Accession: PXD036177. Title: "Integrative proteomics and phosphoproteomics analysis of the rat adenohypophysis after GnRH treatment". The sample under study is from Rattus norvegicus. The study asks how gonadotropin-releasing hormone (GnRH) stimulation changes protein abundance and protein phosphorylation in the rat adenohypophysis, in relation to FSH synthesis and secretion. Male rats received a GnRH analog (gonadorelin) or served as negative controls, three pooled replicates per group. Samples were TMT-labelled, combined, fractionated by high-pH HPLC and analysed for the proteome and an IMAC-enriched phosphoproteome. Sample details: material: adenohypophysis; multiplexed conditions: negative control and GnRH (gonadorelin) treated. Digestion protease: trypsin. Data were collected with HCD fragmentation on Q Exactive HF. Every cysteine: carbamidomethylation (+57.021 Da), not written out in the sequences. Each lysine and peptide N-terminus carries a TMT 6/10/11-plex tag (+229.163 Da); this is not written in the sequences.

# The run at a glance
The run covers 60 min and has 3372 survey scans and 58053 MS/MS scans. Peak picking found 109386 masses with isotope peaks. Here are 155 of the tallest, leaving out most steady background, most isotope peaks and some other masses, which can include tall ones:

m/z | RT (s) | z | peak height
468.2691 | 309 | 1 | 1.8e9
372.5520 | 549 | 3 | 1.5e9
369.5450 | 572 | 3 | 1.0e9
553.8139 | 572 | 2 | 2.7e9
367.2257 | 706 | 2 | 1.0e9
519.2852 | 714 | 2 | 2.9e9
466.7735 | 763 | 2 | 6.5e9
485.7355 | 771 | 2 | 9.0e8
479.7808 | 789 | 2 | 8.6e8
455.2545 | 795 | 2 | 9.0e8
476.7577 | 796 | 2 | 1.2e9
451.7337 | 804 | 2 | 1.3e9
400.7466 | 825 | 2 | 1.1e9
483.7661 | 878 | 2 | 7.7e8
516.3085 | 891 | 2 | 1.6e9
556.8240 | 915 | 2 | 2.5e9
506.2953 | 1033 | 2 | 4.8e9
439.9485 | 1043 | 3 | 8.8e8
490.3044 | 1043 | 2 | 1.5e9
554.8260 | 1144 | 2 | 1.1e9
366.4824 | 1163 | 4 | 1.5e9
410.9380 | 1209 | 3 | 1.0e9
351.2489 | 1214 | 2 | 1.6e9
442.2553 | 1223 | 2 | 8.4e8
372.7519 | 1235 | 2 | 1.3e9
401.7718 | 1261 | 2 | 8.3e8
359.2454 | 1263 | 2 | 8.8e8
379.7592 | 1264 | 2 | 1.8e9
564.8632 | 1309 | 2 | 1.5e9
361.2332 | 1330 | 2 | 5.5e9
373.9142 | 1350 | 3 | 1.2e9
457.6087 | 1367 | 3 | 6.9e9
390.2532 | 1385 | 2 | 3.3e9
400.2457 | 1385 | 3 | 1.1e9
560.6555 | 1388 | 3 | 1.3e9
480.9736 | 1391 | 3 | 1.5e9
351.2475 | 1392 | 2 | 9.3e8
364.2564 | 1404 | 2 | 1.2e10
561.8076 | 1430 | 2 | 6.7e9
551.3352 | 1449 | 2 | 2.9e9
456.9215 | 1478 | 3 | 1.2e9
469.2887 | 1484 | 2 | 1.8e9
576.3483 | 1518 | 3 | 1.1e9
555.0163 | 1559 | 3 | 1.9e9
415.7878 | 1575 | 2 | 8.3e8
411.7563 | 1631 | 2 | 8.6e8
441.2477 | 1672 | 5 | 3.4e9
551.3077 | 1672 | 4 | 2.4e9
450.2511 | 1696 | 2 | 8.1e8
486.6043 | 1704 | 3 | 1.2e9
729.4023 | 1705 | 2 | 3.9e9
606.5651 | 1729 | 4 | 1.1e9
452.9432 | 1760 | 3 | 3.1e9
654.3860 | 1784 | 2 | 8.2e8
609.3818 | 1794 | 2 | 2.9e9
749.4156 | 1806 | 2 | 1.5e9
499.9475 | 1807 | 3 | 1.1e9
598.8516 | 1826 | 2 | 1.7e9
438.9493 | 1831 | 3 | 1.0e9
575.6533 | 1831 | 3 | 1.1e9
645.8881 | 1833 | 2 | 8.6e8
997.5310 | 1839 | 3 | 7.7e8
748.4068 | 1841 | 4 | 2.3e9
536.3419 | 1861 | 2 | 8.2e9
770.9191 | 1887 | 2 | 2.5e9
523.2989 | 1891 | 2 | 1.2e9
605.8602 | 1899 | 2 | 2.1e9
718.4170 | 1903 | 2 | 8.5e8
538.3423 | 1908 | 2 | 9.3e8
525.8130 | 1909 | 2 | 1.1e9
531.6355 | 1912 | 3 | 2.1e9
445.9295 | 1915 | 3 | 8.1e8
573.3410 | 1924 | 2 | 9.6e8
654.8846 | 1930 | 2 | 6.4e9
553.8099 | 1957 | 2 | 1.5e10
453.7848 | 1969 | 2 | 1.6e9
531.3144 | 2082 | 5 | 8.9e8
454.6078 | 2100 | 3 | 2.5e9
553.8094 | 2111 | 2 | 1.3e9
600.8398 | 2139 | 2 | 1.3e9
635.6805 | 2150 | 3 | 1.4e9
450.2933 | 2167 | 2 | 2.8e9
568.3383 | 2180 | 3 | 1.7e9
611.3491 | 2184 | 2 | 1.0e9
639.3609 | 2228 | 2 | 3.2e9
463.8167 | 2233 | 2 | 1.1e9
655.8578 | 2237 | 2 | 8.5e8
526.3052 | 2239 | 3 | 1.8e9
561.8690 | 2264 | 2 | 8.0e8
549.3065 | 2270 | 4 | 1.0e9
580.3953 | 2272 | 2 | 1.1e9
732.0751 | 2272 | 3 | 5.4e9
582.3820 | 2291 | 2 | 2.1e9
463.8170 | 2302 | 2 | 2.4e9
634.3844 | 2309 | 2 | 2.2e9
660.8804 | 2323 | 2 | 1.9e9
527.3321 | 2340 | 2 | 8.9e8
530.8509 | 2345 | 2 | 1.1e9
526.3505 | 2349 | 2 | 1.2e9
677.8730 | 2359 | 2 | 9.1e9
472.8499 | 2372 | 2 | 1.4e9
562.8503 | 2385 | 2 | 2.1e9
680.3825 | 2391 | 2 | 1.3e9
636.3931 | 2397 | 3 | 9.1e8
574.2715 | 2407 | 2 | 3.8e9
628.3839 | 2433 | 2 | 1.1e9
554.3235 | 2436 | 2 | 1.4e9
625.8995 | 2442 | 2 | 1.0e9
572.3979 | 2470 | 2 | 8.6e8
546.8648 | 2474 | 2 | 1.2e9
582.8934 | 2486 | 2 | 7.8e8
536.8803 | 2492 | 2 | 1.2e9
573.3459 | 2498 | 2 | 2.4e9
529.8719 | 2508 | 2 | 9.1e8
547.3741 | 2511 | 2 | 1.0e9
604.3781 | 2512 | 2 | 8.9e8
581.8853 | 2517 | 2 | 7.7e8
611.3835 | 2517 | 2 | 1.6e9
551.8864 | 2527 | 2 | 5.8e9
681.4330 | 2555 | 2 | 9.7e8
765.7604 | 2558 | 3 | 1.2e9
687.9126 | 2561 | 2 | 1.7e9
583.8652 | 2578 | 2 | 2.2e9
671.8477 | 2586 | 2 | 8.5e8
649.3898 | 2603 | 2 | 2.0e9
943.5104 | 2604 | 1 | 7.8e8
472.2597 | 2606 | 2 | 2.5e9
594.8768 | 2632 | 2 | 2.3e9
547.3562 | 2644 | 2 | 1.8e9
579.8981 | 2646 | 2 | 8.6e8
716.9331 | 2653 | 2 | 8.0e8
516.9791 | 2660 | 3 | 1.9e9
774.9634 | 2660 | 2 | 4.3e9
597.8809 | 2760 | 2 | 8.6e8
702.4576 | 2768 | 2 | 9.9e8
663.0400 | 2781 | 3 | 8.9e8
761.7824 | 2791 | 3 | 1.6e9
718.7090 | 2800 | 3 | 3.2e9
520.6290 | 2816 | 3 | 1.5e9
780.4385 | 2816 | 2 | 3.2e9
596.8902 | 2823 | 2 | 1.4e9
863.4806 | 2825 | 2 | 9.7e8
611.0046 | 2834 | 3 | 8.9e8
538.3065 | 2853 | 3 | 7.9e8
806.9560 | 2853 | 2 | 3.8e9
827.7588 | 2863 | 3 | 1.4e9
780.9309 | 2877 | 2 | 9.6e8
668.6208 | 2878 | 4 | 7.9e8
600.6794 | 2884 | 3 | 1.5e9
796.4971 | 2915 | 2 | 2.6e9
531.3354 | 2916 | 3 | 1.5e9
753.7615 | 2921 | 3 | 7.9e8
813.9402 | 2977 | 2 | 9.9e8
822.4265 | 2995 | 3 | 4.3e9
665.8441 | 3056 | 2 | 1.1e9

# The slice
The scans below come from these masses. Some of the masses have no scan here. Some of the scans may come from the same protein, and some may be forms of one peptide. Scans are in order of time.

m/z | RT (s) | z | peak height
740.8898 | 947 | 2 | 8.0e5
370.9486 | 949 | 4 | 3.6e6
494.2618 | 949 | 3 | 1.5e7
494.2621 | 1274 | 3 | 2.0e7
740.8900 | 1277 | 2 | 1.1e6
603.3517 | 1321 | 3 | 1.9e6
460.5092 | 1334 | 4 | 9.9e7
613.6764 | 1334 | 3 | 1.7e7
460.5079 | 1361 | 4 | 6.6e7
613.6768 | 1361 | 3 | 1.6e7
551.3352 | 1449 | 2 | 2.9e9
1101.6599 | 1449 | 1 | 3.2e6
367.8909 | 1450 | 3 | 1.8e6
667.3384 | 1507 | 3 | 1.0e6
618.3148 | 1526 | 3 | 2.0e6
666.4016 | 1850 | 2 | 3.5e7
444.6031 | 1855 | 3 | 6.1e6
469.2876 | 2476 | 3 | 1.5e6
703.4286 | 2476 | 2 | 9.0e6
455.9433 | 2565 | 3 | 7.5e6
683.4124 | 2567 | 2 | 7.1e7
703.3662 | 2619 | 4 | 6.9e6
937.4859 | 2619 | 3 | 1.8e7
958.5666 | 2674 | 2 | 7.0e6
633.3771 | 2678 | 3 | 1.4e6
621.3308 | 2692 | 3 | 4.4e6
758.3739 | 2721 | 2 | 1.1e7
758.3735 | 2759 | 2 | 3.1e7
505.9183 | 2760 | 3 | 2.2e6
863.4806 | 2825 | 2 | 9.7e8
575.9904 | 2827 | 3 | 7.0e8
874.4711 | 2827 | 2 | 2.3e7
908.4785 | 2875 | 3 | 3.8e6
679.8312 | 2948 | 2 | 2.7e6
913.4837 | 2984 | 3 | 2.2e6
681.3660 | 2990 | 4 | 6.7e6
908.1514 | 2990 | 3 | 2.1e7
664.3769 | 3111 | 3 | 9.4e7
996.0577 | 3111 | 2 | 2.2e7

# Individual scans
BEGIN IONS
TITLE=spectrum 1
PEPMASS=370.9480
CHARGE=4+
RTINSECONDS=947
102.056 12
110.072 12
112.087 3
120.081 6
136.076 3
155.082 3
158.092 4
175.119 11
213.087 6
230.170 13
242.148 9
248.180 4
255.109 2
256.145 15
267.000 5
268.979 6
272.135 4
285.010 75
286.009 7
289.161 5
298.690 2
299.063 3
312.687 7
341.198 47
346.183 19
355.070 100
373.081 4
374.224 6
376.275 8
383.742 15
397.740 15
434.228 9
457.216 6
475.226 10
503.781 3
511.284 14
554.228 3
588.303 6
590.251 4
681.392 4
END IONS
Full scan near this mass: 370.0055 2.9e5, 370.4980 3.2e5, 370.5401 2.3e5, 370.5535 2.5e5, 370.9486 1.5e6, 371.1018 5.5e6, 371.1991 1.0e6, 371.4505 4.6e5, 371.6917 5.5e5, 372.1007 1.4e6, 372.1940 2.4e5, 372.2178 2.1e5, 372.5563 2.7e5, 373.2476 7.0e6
Best candidate: SGHLGLPDEGNR (confident, 99%)
Protein: Secretogranin-2 (Scg2, P10362)
Assigned peaks:
immonium E 102.06
immonium H 110.07
immonium R-NH3 112.09
y1-NH3 158.09
y1 175.12
whole tag 230.17
b3²⁺ 256.15
y2-NH3 272.14
y2 289.16
b4²⁺ 312.69
b5²⁺ 341.20
y3 346.18
b2 374.22
b6²⁺ 397.74
y4-H2O 457.22
y4 475.23
b8²⁺ 503.78
b3 511.28
y5 590.25
b5 681.39

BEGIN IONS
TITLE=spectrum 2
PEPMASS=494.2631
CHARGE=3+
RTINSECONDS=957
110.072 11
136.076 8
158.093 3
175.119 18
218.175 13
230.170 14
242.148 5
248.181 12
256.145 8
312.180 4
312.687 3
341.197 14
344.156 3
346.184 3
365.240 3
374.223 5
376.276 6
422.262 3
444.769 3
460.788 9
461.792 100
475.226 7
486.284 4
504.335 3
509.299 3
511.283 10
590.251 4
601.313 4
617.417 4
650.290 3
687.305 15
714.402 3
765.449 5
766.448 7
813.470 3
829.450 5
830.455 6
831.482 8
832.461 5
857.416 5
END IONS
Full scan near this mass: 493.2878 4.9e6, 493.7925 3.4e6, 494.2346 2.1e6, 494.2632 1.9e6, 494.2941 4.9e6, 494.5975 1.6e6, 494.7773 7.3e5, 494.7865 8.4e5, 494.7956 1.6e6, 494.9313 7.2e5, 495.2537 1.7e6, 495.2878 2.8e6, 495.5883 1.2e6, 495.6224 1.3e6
Same neutral mass as scan 1, at another charge and at about the same time. The peaks in common include scan 1's b3, b3²⁺, b4²⁺, b5²⁺, y1, y3, y4 and y5.
Best candidate: SGHLGLPDEGNR (confident, 99%)
Protein: Secretogranin-2 (Scg2, P10362)
Assigned peaks:
immonium H 110.07
y1-NH3 158.09
y1 175.12
whole tag 230.17
b3²⁺ 256.15
b4²⁺ 312.69
b5²⁺ 341.20
y6²⁺ 344.16
y3 346.18
b2 374.22
y4 475.23
b3 511.28
y5 590.25
y6 687.31
y8 857.42

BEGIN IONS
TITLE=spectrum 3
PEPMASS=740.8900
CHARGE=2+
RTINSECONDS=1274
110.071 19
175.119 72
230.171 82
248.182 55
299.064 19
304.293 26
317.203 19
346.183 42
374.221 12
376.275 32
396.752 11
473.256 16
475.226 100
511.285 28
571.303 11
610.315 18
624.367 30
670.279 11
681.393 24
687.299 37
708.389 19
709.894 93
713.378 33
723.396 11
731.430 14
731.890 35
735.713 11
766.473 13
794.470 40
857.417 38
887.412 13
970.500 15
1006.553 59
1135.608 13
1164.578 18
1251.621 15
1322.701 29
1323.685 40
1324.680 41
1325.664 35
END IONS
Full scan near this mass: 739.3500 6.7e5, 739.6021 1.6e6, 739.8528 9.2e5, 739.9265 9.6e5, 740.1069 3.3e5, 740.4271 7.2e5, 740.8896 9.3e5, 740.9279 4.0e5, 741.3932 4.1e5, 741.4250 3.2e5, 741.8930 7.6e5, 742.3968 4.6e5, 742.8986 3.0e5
Same neutral mass as scan 2, in a different charge state, but 5 min later. Recurring here: scan 2's b2, b3, y1, y3, y4, y6 and y8.
Best candidate: SGHLGLPDEGNR (confident, 99%)
Protein: Secretogranin-2 (Scg2, P10362)
Assigned peaks:
immonium H 110.07
y1 175.12
whole tag 230.17
b1 317.20
y3 346.18
b2 374.22
y4 475.23
b3 511.29
b4 624.37
y6-NH3 670.28
b5 681.39
y6 687.30
parent-H2O²⁺ 731.89
b6 794.47
y8 857.42
y9 970.50
b8 1006.55
b9 1135.61
y11 1164.58

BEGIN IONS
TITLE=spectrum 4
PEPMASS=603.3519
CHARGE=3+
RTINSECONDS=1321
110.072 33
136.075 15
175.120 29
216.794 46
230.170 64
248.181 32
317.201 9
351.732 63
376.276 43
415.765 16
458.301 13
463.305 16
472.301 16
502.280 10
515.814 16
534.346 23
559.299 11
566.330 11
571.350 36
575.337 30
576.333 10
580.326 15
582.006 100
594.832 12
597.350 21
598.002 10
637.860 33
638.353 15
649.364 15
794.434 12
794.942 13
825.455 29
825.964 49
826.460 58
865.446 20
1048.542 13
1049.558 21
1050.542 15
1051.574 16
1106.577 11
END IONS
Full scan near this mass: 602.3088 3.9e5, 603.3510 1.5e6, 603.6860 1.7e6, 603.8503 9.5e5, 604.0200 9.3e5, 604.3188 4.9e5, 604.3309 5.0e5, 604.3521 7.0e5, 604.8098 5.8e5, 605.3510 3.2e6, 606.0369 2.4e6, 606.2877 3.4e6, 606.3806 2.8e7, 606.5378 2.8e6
Best candidate: KDQLSEDASK (confident, 99%)
Protein: Secretogranin-2 (Scg2, P10362)
Assigned peaks:
whole tag 230.17
b2²⁺ 351.73
y1 376.28
b3²⁺ 415.77
y2 463.31
b4²⁺ 472.30
b5²⁺ 515.81
y3 534.35
parent-H2O³⁺ 597.35
b7²⁺ 637.86
y4 649.36
y6 865.45
y8 1106.58

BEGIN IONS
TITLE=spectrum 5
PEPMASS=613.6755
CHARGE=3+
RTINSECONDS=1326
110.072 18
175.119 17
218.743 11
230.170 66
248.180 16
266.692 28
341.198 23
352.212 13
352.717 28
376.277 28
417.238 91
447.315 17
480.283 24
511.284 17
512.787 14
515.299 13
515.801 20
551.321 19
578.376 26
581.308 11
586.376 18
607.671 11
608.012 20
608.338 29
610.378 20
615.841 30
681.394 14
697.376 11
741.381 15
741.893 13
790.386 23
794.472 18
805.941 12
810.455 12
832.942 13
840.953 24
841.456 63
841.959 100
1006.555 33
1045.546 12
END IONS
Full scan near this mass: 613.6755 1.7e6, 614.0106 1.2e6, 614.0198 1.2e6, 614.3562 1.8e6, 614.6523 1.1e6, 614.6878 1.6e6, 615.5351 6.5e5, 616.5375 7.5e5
Relative to scan 2, the neutral mass is about 358.24 Da heavier. Shared peaks include that scan's b3 and b5²⁺. Moved by the same mass: scan 2's y6 to 1045.55 (y7 here).
Best candidate: SGHLGLPDEGN[+0.9840]RK (confident, 98%)
Protein: Secretogranin-2 (Scg2, P10362)
Assigned peaks:
immonium H 110.07
whole tag 230.17
y2²⁺ 266.69
b5²⁺ 341.20
y4²⁺ 352.72
y1 376.28
y5²⁺ 417.24
b3 511.28
parent-H2O³⁺ 607.67
b5 681.39
b6 794.47
b8 1006.56
y7 1045.55

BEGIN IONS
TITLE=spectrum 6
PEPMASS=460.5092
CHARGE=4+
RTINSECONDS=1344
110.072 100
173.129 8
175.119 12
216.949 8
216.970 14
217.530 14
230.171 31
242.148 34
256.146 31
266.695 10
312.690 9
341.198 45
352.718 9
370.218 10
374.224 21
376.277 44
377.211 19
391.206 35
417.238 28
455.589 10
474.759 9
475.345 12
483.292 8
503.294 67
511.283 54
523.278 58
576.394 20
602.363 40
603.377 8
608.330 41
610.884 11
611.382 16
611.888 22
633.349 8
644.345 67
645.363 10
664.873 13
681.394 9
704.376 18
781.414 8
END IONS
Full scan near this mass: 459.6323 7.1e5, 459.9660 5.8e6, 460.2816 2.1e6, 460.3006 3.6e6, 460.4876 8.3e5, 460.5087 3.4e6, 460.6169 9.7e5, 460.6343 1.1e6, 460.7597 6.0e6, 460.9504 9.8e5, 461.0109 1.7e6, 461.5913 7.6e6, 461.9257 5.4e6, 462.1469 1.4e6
The same neutral mass as scan 5, at another charge and at about the same time. Recurring here: that scan's b3, b5, b5²⁺, y1, y2²⁺, y4²⁺ and y5²⁺.
Best candidate: SGHLGLPDEGN[+0.9840]RK (probable, 95%)
Protein: Secretogranin-2 (Scg2, P10362)
Assigned peaks:
immonium H 110.07
whole tag 230.17
b3²⁺ 256.15
y2²⁺ 266.70
b4²⁺ 312.69
b5²⁺ 341.20
y4²⁺ 352.72
b2 374.22
y1 376.28
y5²⁺ 417.24
y6²⁺ 474.76
a3 483.29
b3 511.28
y7²⁺ 523.28
y9²⁺ 608.33
y10²⁺ 664.87
b5 681.39

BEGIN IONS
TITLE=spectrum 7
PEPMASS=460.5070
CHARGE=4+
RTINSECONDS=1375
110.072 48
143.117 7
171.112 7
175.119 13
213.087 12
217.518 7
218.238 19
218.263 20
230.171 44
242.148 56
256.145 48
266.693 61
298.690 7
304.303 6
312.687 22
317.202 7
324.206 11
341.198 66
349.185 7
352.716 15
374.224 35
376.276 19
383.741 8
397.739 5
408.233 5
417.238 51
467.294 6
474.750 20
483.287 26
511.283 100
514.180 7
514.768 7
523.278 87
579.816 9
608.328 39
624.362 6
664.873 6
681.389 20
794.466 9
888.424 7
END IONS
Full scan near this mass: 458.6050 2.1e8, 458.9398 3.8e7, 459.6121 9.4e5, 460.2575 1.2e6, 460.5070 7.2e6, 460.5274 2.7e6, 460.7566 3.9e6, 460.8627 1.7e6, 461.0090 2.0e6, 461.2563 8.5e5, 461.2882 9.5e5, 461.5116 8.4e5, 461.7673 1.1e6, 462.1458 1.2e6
Same neutral mass as scan 5, in a different charge state. Recurring here: scan 5's b3, b5, b5²⁺, b6, y1, y2²⁺, y4²⁺ and y5²⁺.
Best candidate: SGHLGLPDEGN[+0.9840]RK (probable, 90%)
Protein: Secretogranin-2 (Scg2, P10362)
Assigned peaks:
immonium H 110.07
internal LG-CO 143.12
internal LG 171.11
internal PD 213.09
whole tag 230.17
b3²⁺ 256.15
y2²⁺ 266.69
b4²⁺ 312.69
b1 317.20
y3²⁺ 324.21
b5²⁺ 341.20
y7³⁺ 349.19
y4²⁺ 352.72
b2 374.22
y1 376.28
b6²⁺ 397.74
y5-H2O²⁺ 408.23
y5²⁺ 417.24
y6²⁺ 474.75
a3 483.29
b3 511.28
internal PDEGN[+0.9840] 514.18
y7-NH3²⁺ 514.77
y7²⁺ 523.28
y8²⁺ 579.82
y9²⁺ 608.33
b4 624.36
y10²⁺ 664.87
b5 681.39
b6 794.47

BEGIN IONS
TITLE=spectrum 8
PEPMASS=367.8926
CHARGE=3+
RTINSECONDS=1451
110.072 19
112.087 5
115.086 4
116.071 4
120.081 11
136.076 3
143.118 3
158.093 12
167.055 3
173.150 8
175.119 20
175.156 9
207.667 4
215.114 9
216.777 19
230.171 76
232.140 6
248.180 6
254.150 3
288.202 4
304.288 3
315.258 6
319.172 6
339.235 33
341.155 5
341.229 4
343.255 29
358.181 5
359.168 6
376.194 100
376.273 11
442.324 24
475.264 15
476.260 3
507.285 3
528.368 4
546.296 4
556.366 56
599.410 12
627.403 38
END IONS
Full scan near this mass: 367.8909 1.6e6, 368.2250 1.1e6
Best candidate: LVNAVGSGR (confident, 99%)
Protein: Secretogranin-2 (Scg2, P10362)
Assigned peaks:
immonium R-NH3 112.09
y1-NH3 158.09
y1 175.12
y2-NH3 215.11
whole tag 230.17
y2 232.14
a1 315.26
y3 319.17
b1 343.26
y4-H2O 358.18
y4-NH3 359.17
y4 376.19
b2 442.32
y5 475.26
a3 528.37
y6 546.30
b3 556.37
a4 599.41
b4 627.40

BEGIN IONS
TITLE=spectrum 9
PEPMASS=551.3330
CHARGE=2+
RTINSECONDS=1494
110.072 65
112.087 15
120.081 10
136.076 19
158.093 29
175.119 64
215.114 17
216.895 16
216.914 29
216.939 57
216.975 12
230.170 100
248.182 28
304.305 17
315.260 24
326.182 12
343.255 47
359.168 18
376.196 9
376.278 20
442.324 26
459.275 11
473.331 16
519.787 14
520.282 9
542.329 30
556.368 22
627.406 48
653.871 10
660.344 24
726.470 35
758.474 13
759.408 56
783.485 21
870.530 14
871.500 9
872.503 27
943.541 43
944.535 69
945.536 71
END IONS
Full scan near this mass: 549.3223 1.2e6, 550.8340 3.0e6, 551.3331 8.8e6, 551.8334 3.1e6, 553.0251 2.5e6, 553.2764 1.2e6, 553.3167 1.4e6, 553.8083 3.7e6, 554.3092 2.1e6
The same neutral mass as scan 8, in a different charge state. The peaks in common include scan 8's b1, b2, b3, b4, y1 and y4.
Best candidate: LVNAVGSGR (confident, 99%)
Protein: Secretogranin-2 (Scg2, P10362)
Assigned peaks:
immonium R-NH3 112.09
y1-NH3 158.09
y1 175.12
y2-NH3 215.11
whole tag 230.17
a1 315.26
b1 343.26
y4-NH3 359.17
y4 376.20
b2 442.32
parent-H2O²⁺ 542.33
b3 556.37
b4 627.41
y7 660.34
b5 726.47
y8 759.41
b6 783.49
b7 870.53

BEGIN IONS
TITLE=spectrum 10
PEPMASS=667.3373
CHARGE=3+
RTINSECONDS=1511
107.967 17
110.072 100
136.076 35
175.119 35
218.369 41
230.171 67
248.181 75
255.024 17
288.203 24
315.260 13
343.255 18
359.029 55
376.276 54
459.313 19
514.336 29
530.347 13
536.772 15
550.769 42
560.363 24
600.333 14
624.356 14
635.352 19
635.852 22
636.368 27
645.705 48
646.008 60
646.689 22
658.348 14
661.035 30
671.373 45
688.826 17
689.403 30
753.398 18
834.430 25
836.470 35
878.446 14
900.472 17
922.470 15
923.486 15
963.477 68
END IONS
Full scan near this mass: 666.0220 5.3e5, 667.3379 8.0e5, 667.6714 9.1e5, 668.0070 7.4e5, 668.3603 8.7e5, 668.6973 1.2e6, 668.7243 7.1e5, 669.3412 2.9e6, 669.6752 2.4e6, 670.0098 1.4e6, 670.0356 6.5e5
Best candidate: GNQAAYEHFETM[+15.9949]K (confident, 99%)
Protein: Vinculin (Vcl, P85972)
Assigned peaks:
immonium H 110.07
immonium Y 136.08
whole tag 230.17
y1 376.28
y2-CH4SO 459.31
b8²⁺ 550.77
y3-CH4SO 560.36
b4 600.33
y3 624.36
parent-CH4SO³⁺ 646.01
b5 671.37
b10²⁺ 688.83
y4-CH4SO 689.40
y4 753.40
b6 834.43
y5-CH4SO 836.47
y5 900.47
b7 963.48

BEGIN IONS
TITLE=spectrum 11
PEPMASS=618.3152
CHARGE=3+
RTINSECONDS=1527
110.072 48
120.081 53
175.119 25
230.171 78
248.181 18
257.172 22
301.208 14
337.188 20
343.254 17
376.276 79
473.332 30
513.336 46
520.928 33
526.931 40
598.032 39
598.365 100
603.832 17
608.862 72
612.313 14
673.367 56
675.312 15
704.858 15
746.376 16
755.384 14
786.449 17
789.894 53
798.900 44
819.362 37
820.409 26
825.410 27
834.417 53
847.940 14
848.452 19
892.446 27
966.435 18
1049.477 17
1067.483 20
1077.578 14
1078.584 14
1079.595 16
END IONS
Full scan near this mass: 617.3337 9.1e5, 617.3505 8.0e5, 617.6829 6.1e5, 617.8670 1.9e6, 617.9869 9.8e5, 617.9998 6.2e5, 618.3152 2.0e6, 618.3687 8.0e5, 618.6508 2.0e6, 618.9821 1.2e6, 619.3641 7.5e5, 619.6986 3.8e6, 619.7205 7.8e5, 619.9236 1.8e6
Best candidate: SNEDGSFTICHK (confident, 99%)
Protein: Copine-8 (Cpne8, B5DEX3)
Assigned peaks:
immonium H 110.07
immonium F 120.08
whole tag 230.17
y2²⁺ 257.17
y3²⁺ 337.19
y1 376.28
y2 513.34
parent-H2O³⁺ 612.31
y3 673.37
b4 675.31
y4 786.45
b6 819.36
b7 966.44
b8-H2O 1049.48
b8 1067.48

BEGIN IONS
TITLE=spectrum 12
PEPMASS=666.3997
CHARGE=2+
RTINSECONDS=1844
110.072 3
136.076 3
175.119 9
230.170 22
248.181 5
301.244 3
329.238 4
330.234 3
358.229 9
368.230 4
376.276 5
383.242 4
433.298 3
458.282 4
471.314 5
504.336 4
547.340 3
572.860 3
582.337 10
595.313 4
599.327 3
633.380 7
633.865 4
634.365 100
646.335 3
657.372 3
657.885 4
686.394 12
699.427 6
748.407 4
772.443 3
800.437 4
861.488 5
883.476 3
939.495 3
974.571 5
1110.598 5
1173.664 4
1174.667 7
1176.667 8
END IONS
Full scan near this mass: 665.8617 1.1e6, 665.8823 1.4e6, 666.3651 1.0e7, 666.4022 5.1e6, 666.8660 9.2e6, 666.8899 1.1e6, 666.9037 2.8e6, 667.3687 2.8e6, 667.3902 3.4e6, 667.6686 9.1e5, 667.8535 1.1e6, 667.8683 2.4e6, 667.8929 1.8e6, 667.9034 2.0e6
Best candidate: QILDEAGK (confident, 99%)
Protein: Vinculin (Vcl, P85972)
Assigned peaks:
whole tag 230.17
a1 330.23
b1 358.23
y1 376.28
y2 433.30
b2 471.31
y3 504.34
y4 633.38
parent-NH3²⁺ 657.89
b4 699.43
y5 748.41
y6 861.49
b7-NH3 939.50
y7 974.57

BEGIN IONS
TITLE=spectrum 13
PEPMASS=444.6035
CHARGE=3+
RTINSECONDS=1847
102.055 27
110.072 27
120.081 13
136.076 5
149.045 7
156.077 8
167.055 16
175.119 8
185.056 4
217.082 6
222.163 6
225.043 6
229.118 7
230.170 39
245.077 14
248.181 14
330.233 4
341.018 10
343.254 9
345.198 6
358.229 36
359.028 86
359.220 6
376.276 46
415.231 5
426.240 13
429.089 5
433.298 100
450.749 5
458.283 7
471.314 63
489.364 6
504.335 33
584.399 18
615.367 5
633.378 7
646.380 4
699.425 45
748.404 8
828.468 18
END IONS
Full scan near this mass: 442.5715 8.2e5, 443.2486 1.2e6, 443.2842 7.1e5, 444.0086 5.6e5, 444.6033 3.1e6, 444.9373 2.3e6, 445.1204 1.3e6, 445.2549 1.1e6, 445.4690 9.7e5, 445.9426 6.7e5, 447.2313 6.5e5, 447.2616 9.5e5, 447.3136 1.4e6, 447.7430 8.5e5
Same neutral mass as scan 12, in a different charge state and at about the same time. The peaks in common include scan 12's b1, b2, b4, y1, y2, y3, y4 and y5.
Best candidate: QILDEAGK (confident, 99%)
Protein: Vinculin (Vcl, P85972)
Assigned peaks:
immonium E 102.06
internal DE-CO 217.08
internal LD 229.12
whole tag 230.17
internal DE 245.08
a1 330.23
b1 358.23
y1 376.28
y2 433.30
b2 471.31
y3 504.34
b3 584.40
y4-H2O 615.37
y4 633.38
b4 699.43
y5 748.40
b5 828.47

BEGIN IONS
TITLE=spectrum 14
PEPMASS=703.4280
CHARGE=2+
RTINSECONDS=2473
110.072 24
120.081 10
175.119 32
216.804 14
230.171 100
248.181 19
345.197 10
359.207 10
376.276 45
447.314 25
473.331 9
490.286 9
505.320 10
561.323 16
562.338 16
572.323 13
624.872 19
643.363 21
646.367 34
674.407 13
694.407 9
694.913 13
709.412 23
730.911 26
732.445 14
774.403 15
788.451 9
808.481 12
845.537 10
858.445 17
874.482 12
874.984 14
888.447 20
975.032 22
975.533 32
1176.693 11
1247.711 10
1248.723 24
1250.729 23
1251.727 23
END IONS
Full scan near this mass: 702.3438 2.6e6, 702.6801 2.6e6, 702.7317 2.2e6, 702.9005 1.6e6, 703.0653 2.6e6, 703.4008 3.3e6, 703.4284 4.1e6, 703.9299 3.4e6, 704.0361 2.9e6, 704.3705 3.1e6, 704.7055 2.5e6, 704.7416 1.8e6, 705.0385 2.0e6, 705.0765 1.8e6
Best candidate: PYALNLEK (confident, 99%)
Protein: Secretogranin-2 (Scg2, P10362)
Assigned peaks:
whole tag 230.17
y1 376.28
b2 490.29
y2 505.32
b3 561.32
b4 674.41
parent-NH3²⁺ 694.91
y4 732.45
b5 788.45
y5 845.54

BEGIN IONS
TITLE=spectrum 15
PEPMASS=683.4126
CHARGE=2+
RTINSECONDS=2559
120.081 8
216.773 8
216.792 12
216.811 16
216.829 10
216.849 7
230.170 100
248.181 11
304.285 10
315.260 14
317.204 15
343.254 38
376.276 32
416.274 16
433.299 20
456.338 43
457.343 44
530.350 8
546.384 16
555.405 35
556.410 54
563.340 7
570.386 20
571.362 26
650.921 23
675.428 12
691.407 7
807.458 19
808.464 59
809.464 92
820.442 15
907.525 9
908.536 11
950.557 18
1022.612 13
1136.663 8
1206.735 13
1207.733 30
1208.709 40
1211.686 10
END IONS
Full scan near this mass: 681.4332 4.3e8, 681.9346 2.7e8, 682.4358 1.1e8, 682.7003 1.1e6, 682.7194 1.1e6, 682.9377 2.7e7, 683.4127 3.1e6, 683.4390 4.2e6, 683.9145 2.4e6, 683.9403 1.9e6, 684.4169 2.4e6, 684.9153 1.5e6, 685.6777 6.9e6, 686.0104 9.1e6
Best candidate: SVFQELGK (confident, 99%)
Protein: Secretogranin-2 (Scg2, P10362)
Assigned peaks:
immonium F 120.08
whole tag 230.17
b1 317.20
y1 376.28
b2 416.27
y2 433.30
y3 546.38
b3 563.34
y4 675.43
b4 691.41
b5 820.44
y6 950.56

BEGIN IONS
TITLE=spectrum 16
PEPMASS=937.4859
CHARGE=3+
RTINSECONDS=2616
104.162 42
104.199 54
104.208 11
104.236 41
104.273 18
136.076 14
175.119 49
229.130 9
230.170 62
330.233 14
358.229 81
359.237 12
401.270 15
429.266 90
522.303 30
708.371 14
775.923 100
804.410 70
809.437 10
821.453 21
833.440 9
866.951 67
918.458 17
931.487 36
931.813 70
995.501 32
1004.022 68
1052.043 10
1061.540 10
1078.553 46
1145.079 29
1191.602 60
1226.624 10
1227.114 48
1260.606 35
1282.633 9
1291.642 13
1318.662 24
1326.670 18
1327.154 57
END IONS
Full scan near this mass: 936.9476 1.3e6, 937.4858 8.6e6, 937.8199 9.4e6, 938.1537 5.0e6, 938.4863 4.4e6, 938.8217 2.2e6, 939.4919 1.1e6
Best candidate: QAPYDNLNDKDQELGEYLAR (confident, 99%)
Protein: Secretogranin-2 (Scg2, P10362)
Assigned peaks:
immonium Y 136.08
y1 175.12
y2-NH3 229.13
whole tag 230.17
a1 330.23
b1 358.23
y3 359.24
a2 401.27
b2 429.27
y4 522.30
y6 708.37
y11²⁺ 775.92
b5 804.41
b10²⁺ 809.44
y7 821.45
y12²⁺ 833.44
b11²⁺ 866.95
b6 918.46
parent-H2O³⁺ 931.49
parent-NH3³⁺ 931.81
b13²⁺ 995.50
y15²⁺ 1004.02
b14²⁺ 1052.04
y16²⁺ 1061.54
y9 1078.55
b16²⁺ 1145.08
y18²⁺ 1191.60
y19²⁺ 1227.11
b9 1260.61
b19²⁺ 1318.66

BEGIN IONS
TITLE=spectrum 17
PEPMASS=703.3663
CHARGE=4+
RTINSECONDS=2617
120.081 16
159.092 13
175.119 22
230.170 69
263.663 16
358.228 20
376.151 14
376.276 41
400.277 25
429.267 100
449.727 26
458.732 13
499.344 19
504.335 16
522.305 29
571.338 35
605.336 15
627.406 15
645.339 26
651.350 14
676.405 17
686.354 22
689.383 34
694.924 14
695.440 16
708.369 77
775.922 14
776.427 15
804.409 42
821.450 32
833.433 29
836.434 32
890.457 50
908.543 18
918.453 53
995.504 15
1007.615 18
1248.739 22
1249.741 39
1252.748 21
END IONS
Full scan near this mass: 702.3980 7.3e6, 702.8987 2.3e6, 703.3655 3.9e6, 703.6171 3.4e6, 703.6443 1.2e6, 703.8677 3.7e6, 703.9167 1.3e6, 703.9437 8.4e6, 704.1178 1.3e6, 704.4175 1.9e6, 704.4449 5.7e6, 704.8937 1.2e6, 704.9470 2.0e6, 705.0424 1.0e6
Same neutral mass as scan 16, at another charge and at about the same time. Shared peaks include that scan's b6, b13²⁺, y1, y4, y6, y7, y11²⁺ and y12²⁺.
Best candidate: QAPYDNLNDKDQELGEYLAR (confident, 99%)
Protein: Secretogranin-2 (Scg2, P10362)
Assigned peaks:
y1 175.12
whole tag 230.17
b1 358.23
internal PYD 376.15
b2 429.27
y4 522.31
y5 651.35
b4 689.38
y6 708.37
y11²⁺ 775.92
y11²⁺ isotope 776.43
b5 804.41
y7 821.45
y12²⁺ 833.43
y13²⁺ 890.46
b6 918.45
b13²⁺ 995.50
Further peaks fit a co-eluting peptide: GIVQYLQK (2+, m/z 703.94): y1 376.28, b2 400.28, b3 499.34, y2 504.34, b4 627.41, y5 908.54, y6 1007.62

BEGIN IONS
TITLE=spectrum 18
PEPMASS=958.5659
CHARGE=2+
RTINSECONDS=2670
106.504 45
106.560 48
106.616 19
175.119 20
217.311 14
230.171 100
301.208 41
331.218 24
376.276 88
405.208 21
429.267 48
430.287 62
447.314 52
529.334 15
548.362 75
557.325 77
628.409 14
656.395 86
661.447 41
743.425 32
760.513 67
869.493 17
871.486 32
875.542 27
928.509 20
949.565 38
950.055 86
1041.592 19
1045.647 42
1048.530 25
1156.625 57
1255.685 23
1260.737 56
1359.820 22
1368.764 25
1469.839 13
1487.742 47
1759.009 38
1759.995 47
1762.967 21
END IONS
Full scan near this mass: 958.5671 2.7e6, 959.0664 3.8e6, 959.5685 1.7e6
Best candidate: AQQVSQGLDVLTAK (confident, 99%)
Protein: Vinculin (Vcl, P85972)
Assigned peaks:
whole tag 230.17
b1 301.21
y1 376.28
b2 429.27
y2-NH3 430.29
y2 447.31
a3 529.33
y3 548.36
b3 557.33
b4 656.40
y4 661.45
b5 743.43
y5 760.51
b6 871.49
y6 875.54
b7 928.51
parent-H2O²⁺ 949.57
parent-NH3²⁺ 950.06
b8 1041.59
y8 1045.65
b9 1156.63
b10 1255.69
y10 1260.74
y11 1359.82
b11 1368.76

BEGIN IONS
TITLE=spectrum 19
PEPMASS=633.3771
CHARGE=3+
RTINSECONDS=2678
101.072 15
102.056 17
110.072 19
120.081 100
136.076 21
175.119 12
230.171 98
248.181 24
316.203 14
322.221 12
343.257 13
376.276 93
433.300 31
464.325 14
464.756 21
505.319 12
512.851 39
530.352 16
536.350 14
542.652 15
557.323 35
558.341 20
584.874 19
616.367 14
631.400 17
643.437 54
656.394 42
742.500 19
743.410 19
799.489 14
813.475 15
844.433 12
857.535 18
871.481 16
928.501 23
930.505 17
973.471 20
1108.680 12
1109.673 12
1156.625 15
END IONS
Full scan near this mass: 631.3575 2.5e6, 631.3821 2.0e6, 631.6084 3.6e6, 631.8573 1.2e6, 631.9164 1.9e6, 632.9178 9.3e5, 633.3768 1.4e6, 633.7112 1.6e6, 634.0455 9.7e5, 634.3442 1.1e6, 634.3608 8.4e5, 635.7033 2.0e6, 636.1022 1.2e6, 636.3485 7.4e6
Compared with scan 18, the neutral mass is about 18.01 Da lighter. The peaks in common include that scan's b3, b4, b5, b6, b7, b9 and y1. Moved by the same mass: scan 18's y3 to 530.35, y4 to 643.44, y5 to 742.50, y6 to 857.54.
Best candidate: AQQVSQGLDVLT[-18.0106]AK (probable, 90%)
Protein: Vinculin (Vcl, P85972)
Assigned peaks:
immonium Q 101.07
whole tag 230.17
y4²⁺ 322.22
y1 376.28
y8-H2O²⁺ 505.32
y3 530.35
b3 557.32
y4 643.44
b4 656.39
y5 742.50
b5 743.41
y6 857.54
b6 871.48
b7 928.50
b9 1156.63

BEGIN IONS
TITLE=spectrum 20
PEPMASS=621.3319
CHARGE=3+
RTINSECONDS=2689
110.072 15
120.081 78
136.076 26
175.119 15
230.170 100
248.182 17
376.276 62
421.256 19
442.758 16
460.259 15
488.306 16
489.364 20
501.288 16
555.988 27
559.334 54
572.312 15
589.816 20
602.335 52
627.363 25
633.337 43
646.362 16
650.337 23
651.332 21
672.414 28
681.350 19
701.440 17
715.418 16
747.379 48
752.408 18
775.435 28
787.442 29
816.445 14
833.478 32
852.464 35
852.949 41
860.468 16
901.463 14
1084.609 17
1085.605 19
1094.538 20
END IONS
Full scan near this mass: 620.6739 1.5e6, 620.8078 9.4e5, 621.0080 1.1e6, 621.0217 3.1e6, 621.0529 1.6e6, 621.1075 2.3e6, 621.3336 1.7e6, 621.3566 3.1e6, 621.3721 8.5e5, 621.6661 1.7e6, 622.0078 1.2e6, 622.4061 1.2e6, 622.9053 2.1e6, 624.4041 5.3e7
Best candidate: TEVIDNTLNPDFVR (confident, 99%)
Protein: Copine-8 (Cpne8, B5DEX3)
Assigned peaks:
immonium F 120.08
y1 175.12
whole tag 230.17
y3 421.26
b2 460.26
b3 559.33
y5 633.34
b4 672.41
y6 747.38
b5 787.44
y7 860.47

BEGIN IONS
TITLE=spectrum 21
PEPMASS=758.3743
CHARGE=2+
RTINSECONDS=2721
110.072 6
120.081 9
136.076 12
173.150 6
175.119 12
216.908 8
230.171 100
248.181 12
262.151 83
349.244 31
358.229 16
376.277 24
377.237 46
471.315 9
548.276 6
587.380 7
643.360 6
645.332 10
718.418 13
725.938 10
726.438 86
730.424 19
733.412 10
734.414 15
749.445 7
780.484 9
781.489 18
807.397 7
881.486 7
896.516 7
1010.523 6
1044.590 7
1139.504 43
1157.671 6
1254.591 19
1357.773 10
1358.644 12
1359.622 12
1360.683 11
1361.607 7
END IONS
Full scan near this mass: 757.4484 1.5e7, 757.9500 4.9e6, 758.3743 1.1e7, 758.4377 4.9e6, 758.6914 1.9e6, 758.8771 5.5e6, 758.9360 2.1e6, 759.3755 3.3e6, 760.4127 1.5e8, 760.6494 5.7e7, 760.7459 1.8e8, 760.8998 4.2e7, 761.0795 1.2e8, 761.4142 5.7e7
Best candidate: FPLMYEEN[+0.9840]SR (confident, 99%)
Protein: Secretogranin-2 (Scg2, P10362)
Assigned peaks:
immonium F 120.08
immonium Y 136.08
y1 175.12
whole tag 230.17
y2 262.15
a1 349.24
b1 377.24
b3 587.38
b4 718.42
b5 881.49
b6 1010.52
y9 1139.50
b8 1254.59

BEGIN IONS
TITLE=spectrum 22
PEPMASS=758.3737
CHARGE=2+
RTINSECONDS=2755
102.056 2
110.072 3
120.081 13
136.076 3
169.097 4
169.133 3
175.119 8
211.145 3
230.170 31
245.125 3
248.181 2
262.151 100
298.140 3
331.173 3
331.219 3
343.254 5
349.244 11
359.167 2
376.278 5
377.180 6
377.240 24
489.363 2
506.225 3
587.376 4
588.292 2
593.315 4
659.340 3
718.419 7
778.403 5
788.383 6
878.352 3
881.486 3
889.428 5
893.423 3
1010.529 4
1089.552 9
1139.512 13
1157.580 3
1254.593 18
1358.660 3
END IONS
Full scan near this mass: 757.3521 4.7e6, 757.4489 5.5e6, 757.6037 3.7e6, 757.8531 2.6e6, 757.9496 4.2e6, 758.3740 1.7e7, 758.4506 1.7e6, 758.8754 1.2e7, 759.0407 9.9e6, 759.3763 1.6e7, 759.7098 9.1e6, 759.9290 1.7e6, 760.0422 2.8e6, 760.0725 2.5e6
The same precursor as scan 21. Shared peaks include that scan's b3, b4, b5, b6, b8, y1, y2 and y9.
Best candidate: FPLMYEEN[+0.9840]SR (confident, 99%)
Protein: Secretogranin-2 (Scg2, P10362)
Assigned peaks:
immonium E 102.06
immonium F 120.08
immonium Y 136.08
y1 175.12
internal PL 211.15
whole tag 230.17
y2-NH3 245.13
y2 262.15
a1 349.24
y3-H2O 359.17
y3 377.18
b1 377.24
y4 506.23
b3 587.38
b4 718.42
b5 881.49
b6 1010.53
y9 1139.51
b8 1254.59

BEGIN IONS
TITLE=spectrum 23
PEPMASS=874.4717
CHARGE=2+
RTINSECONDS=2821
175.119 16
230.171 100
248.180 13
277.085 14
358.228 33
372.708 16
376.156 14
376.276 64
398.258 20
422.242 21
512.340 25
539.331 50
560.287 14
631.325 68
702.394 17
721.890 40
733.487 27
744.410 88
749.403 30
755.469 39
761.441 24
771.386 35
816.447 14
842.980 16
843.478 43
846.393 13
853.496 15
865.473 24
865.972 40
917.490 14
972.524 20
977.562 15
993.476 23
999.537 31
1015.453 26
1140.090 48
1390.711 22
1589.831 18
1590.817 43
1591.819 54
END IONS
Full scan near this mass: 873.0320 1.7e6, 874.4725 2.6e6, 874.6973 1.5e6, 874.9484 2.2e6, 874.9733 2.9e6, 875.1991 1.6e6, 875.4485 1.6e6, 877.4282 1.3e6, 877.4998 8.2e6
Best candidate: QYLDEDMLLK and a sodium ion in place of a proton (+21.982 Da), position not fixed by the fragments (possible, 40%)
Protein: Secretogranin-2 (Scg2, P10362), if the peptide is right
Assigned peaks:
whole tag 230.17
b1 358.23
y1 376.28
y4 733.49
b4 749.40
parent-H2O²⁺ 865.47
parent-H2O²⁺ isotope 865.97
y6 999.54
b6 1015.45
y9 1390.71

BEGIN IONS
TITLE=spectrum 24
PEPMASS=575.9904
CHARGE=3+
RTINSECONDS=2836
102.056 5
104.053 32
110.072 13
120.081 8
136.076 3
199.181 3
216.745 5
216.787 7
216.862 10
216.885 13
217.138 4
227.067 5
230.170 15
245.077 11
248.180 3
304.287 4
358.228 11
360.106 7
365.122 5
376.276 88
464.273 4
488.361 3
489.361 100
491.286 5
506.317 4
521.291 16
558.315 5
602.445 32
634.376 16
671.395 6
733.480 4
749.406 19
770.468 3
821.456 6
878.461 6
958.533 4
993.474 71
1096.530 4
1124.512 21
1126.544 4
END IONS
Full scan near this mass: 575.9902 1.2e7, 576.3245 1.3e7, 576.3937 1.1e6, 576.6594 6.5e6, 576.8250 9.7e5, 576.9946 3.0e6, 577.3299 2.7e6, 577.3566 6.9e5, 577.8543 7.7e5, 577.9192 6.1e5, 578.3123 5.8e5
Best candidate: QYLDEDMLLK (confident, 99%)
Protein: Secretogranin-2 (Scg2, P10362)
Assigned peaks:
immonium E 102.06
immonium M 104.05
immonium Y 136.08
internal DE-H2O 227.07
whole tag 230.17
internal DE 245.08
b1 358.23
internal DED 360.11
y1 376.28
y2 489.36
b2 521.29
y3 602.45
b3 634.38
y4 733.48
b4 749.41
b6 993.47
b7 1124.51

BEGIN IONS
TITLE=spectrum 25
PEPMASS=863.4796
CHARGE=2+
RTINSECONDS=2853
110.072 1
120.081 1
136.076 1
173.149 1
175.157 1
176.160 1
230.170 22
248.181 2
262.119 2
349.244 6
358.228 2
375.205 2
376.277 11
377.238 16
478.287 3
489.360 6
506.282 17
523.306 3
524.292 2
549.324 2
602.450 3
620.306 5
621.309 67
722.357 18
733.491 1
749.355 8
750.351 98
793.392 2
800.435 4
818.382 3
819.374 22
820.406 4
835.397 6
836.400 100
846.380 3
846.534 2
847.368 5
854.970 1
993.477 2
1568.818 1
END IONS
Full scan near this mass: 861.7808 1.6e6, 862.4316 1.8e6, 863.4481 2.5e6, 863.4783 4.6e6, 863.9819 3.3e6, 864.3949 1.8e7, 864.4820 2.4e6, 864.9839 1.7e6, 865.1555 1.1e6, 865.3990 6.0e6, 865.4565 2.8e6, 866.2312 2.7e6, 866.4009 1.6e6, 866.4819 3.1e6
Same neutral mass as scan 24, at another charge and at about the same time. The peaks in common include scan 24's b1, b6, y1, y2, y3 and y4.
Best candidate: QYLDEDMLLK (probable, 90%)
Protein: Secretogranin-2 (Scg2, P10362)
Assigned peaks:
immonium Y 136.08
whole tag 230.17
b1 358.23
y1 376.28
y2 489.36
y3 602.45
y4 733.49
parent-NH3²⁺ 854.97
b6 993.48

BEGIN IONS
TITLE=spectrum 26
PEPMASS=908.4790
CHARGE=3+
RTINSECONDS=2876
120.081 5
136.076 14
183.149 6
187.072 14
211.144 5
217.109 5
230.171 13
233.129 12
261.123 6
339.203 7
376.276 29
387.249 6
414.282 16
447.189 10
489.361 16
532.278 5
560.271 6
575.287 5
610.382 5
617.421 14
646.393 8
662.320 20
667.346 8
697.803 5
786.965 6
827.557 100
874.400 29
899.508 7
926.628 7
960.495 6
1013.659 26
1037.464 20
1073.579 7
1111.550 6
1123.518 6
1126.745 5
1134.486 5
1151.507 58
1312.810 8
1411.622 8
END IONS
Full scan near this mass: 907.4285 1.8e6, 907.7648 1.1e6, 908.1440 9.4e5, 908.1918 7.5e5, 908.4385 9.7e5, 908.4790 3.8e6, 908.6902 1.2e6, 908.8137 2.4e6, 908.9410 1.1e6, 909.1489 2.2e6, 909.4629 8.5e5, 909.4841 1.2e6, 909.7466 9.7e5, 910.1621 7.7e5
Best candidate: EESSPDYNPYQ[+0.9840]GISVPLQLK (probable, 95%)
Protein: Secretogranin-2 (Scg2, P10362)
Assigned peaks:
immonium Y 136.08
internal PL-CO 183.15
internal Q[+0.9840]G 187.07
internal PL 211.14
whole tag 230.17
internal PY-CO 233.13
internal PY 261.12
internal PLQ 339.20
y1 376.28
y5²⁺ 414.28
internal PYQ[+0.9840]G 447.19
y2 489.36
internal PYQ[+0.9840]GI 560.27
b3 575.29
y3 617.42
b4 662.32
y12²⁺ 786.97
y5 827.56
b6 874.40
y6 926.63
y7 1013.66
b7 1037.46
a8 1123.52
y8 1126.75
b8-NH3 1134.49
b8 1151.51
y10 1312.81
b10 1411.62

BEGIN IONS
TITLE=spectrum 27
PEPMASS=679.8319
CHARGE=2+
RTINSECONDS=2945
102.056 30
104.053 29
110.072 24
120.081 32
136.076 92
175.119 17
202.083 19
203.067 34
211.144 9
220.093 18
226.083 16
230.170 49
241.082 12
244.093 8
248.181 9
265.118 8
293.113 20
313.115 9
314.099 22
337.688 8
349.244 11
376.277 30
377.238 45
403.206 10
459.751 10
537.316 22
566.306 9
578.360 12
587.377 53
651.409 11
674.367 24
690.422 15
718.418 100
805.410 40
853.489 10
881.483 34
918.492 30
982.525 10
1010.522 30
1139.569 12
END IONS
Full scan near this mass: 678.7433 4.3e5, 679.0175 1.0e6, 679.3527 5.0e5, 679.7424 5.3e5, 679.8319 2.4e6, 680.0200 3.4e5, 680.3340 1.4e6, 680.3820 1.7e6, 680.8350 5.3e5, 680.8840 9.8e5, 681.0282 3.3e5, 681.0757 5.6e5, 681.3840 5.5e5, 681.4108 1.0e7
Relative to scan 22, this peptide measures about 157.08 Da lighter. The peaks in common include that scan's b1, b3, b4, b5 and b6. Moved by the same mass: that scan's y3 to 220.09 (y2 here).
Best candidate: FPLMYEENS (confident, 99%)
Protein: Secretogranin-2 (Scg2, P10362)
Assigned peaks:
immonium E 102.06
immonium M 104.05
immonium F 120.08
immonium Y 136.08
y2-H2O 202.08
y2-NH3 203.07
internal PL 211.14
y2 220.09
internal EN-H2O 226.08
whole tag 230.17
internal EN 244.09
internal YE-CO 265.12
internal YE 293.11
a1 349.24
b1 377.24
b3 587.38
a4 690.42
b4 718.42
a5 853.49
b5 881.48
a6 982.53
b6 1010.52
b7 1139.57

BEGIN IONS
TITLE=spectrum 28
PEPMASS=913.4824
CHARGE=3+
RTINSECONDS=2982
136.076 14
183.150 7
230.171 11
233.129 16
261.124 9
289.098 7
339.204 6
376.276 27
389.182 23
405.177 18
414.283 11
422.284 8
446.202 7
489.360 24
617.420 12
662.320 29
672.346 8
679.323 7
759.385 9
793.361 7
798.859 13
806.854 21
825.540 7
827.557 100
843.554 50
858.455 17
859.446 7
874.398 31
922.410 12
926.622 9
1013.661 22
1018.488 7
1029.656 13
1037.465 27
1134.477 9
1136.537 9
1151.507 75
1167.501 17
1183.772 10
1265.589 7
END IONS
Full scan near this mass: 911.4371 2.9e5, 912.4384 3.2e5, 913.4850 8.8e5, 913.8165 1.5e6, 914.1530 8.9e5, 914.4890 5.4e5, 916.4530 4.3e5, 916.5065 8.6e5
Best candidate: unidentified

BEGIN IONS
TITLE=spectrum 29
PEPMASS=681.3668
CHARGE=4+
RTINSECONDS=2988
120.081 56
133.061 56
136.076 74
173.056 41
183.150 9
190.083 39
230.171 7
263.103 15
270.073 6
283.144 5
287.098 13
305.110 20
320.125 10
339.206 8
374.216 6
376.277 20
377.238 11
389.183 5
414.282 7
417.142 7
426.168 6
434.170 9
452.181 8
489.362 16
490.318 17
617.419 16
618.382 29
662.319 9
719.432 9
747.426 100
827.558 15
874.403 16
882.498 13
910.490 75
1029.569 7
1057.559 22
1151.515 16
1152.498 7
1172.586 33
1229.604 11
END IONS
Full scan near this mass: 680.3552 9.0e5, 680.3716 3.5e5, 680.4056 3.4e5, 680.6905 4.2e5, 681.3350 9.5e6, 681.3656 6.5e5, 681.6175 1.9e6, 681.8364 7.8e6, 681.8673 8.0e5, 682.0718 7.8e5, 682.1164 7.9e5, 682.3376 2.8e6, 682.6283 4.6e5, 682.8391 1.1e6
Against scan 26, the neutral mass is about 0.98 Da lighter. Recurring here: scan 26's b4, b6, b8, y1, y2, y3, y5 and y5²⁺.
Best candidate: EESSPDYNPYQGISVPLQLK (probable, 90%)
Protein: Secretogranin-2 (Scg2, P10362)
Assigned peaks:
immonium Y 136.08
whole tag 230.17
internal PLQ 339.21
y1 376.28
internal PYQ 389.18
y5²⁺ 414.28
y2 489.36
y3 617.42
b4 662.32
y5 827.56
b6 874.40
b8 1151.52

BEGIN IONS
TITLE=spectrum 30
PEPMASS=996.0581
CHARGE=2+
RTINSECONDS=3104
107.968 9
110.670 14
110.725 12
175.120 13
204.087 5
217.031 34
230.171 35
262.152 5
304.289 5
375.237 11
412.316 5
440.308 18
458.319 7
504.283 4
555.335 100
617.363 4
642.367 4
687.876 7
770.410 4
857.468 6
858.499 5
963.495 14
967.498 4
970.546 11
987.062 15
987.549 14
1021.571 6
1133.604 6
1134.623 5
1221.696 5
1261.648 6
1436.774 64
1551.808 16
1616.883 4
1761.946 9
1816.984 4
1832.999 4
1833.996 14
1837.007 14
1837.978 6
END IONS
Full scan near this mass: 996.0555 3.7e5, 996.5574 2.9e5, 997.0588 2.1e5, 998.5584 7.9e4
Best candidate: PLDSQSIYQLIEISR (confident, 99%)
Protein: Secretogranin-2 (Scg2, P10362)
Assigned peaks:
y1 175.12
whole tag 230.17
y2 262.15
y3 375.24
a2 412.32
b2 440.31
y4 504.28
b3 555.34
y5 617.36
b4 642.37
b6 857.47
y7 858.50
b7 970.55
parent-H2O²⁺ 987.06
parent-NH3²⁺ 987.55
y8 1021.57
b8 1133.60
y10 1221.70
b9 1261.65
y12 1436.77
y13 1551.81
b12 1616.88
b14 1816.98

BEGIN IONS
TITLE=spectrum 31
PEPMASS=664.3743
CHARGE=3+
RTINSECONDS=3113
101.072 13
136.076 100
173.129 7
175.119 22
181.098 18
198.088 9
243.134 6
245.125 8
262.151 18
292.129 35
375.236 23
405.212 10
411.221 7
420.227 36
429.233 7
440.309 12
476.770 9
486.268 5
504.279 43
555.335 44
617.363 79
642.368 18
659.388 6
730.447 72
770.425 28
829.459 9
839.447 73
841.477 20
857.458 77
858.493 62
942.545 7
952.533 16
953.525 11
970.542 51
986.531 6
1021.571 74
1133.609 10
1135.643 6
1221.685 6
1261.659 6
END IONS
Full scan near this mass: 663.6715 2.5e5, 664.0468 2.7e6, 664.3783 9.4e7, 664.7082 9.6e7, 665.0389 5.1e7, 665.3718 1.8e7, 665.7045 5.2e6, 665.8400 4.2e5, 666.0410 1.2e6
Same neutral mass as scan 30, in a different charge state and at about the same time. Shared peaks include that scan's b9, y1, y2, y3, y4, y5, y8 and y10.
Best candidate: PLDSQSIYQLIEISR (confident, 99%)
Protein: Secretogranin-2 (Scg2, P10362)
Assigned peaks:
immonium Q 101.07
immonium Y 136.08
y1 175.12
internal IE 243.13
y2-NH3 245.13
y2 262.15
internal YQ 292.13
y3 375.24
internal IYQ 405.21
b2 440.31
y4-H2O 486.27
y4 504.28
b3 555.34
y5 617.36
b4 642.37
y6 730.45
b5 770.43
a6 829.46
b6-H2O 839.45
y7-NH3 841.48
b6 857.46
a7 942.55
b7-H2O 952.53
b7-NH3 953.53
b7 970.54
y8 1021.57
b8 1133.61
y10 1221.69
b9 1261.66

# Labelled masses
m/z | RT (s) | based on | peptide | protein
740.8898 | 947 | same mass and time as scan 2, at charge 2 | SGHLGLPDEGNR | Scg2
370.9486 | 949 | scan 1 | SGHLGLPDEGNR | Scg2
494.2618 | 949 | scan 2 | SGHLGLPDEGNR | Scg2
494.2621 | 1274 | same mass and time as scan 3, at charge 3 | SGHLGLPDEGNR | Scg2
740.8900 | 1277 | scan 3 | SGHLGLPDEGNR | Scg2
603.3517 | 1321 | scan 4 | KDQLSEDASK | Scg2
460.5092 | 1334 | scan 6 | SGHLGLPDEGN[+0.9840]RK | Scg2
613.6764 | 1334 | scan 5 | SGHLGLPDEGN[+0.9840]RK | Scg2
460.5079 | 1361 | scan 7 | SGHLGLPDEGN[+0.9840]RK | Scg2
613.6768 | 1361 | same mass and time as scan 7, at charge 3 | SGHLGLPDEGN[+0.9840]RK | Scg2
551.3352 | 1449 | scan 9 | LVNAVGSGR | Scg2
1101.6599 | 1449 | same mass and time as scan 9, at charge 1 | LVNAVGSGR | Scg2
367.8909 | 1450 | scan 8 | LVNAVGSGR | Scg2
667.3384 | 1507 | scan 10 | GNQAAYEHFETM[+15.9949]K | Vcl
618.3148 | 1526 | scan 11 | SNEDGSFTICHK | Cpne8
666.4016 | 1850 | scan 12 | QILDEAGK | Vcl
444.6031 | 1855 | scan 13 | QILDEAGK | Vcl
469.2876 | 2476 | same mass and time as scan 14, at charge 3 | PYALNLEK | Scg2
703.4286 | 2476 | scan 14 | PYALNLEK | Scg2
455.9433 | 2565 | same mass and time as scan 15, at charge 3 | SVFQELGK | Scg2
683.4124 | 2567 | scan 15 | SVFQELGK | Scg2
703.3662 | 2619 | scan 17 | QAPYDNLNDKDQELGEYLAR | Scg2
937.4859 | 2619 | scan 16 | QAPYDNLNDKDQELGEYLAR | Scg2
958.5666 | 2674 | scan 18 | AQQVSQGLDVLTAK | Vcl
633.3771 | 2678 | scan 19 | AQQVSQGLDVLT[-18.0106]AK | Vcl
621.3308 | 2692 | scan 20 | TEVIDNTLNPDFVR | Cpne8
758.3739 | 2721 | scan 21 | FPLMYEEN[+0.9840]SR | Scg2
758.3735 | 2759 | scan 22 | FPLMYEEN[+0.9840]SR | Scg2
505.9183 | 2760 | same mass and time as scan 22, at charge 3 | FPLMYEEN[+0.9840]SR | Scg2
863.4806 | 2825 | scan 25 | QYLDEDMLLK | Scg2
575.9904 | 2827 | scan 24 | QYLDEDMLLK | Scg2
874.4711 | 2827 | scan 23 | QYLDEDMLLK, carrying a sodium ion in place of a proton (+21.982 Da) at an undetermined site (only a guess) | Scg2, if the peptide is right
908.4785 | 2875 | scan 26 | EESSPDYNPYQ[+0.9840]GISVPLQLK | Scg2
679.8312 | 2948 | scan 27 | FPLMYEENS | Scg2
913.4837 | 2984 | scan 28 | unlabelled | -
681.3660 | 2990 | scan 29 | EESSPDYNPYQGISVPLQLK | Scg2
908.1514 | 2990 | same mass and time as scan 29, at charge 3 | EESSPDYNPYQGISVPLQLK | Scg2
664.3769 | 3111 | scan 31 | PLDSQSIYQLIEISR | Scg2
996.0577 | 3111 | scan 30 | PLDSQSIYQLIEISR | Scg2

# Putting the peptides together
- Scans 1, 2, 3, 4, 5, 6, 7, 8, 9, 14, 15, 16, 17, 21, 22, 24, 25, 26, 27, 29, 30 and 31: 12 peptides of Secretogranin-2 (Scg2, P10362). These scans cover residues 72-91, 136-143, 168-177, 202-209, 287-299, 302-311, 319-327, 344-358, 493-512 and 585-594 of its 619 residues. Scan 23 may belong here too.
- Scans 10, 12, 13, 18 and 19: 3 peptides of Vinculin (Vcl, P85972). These scans cover residues 301-308, 353-366 and 687-699 of its 1066 residues.
- Scans 11 and 20: 2 peptides of Copine-8 (Cpne8, B5DEX3). These scans cover residues 79-92 and 200-211 of its 577 residues.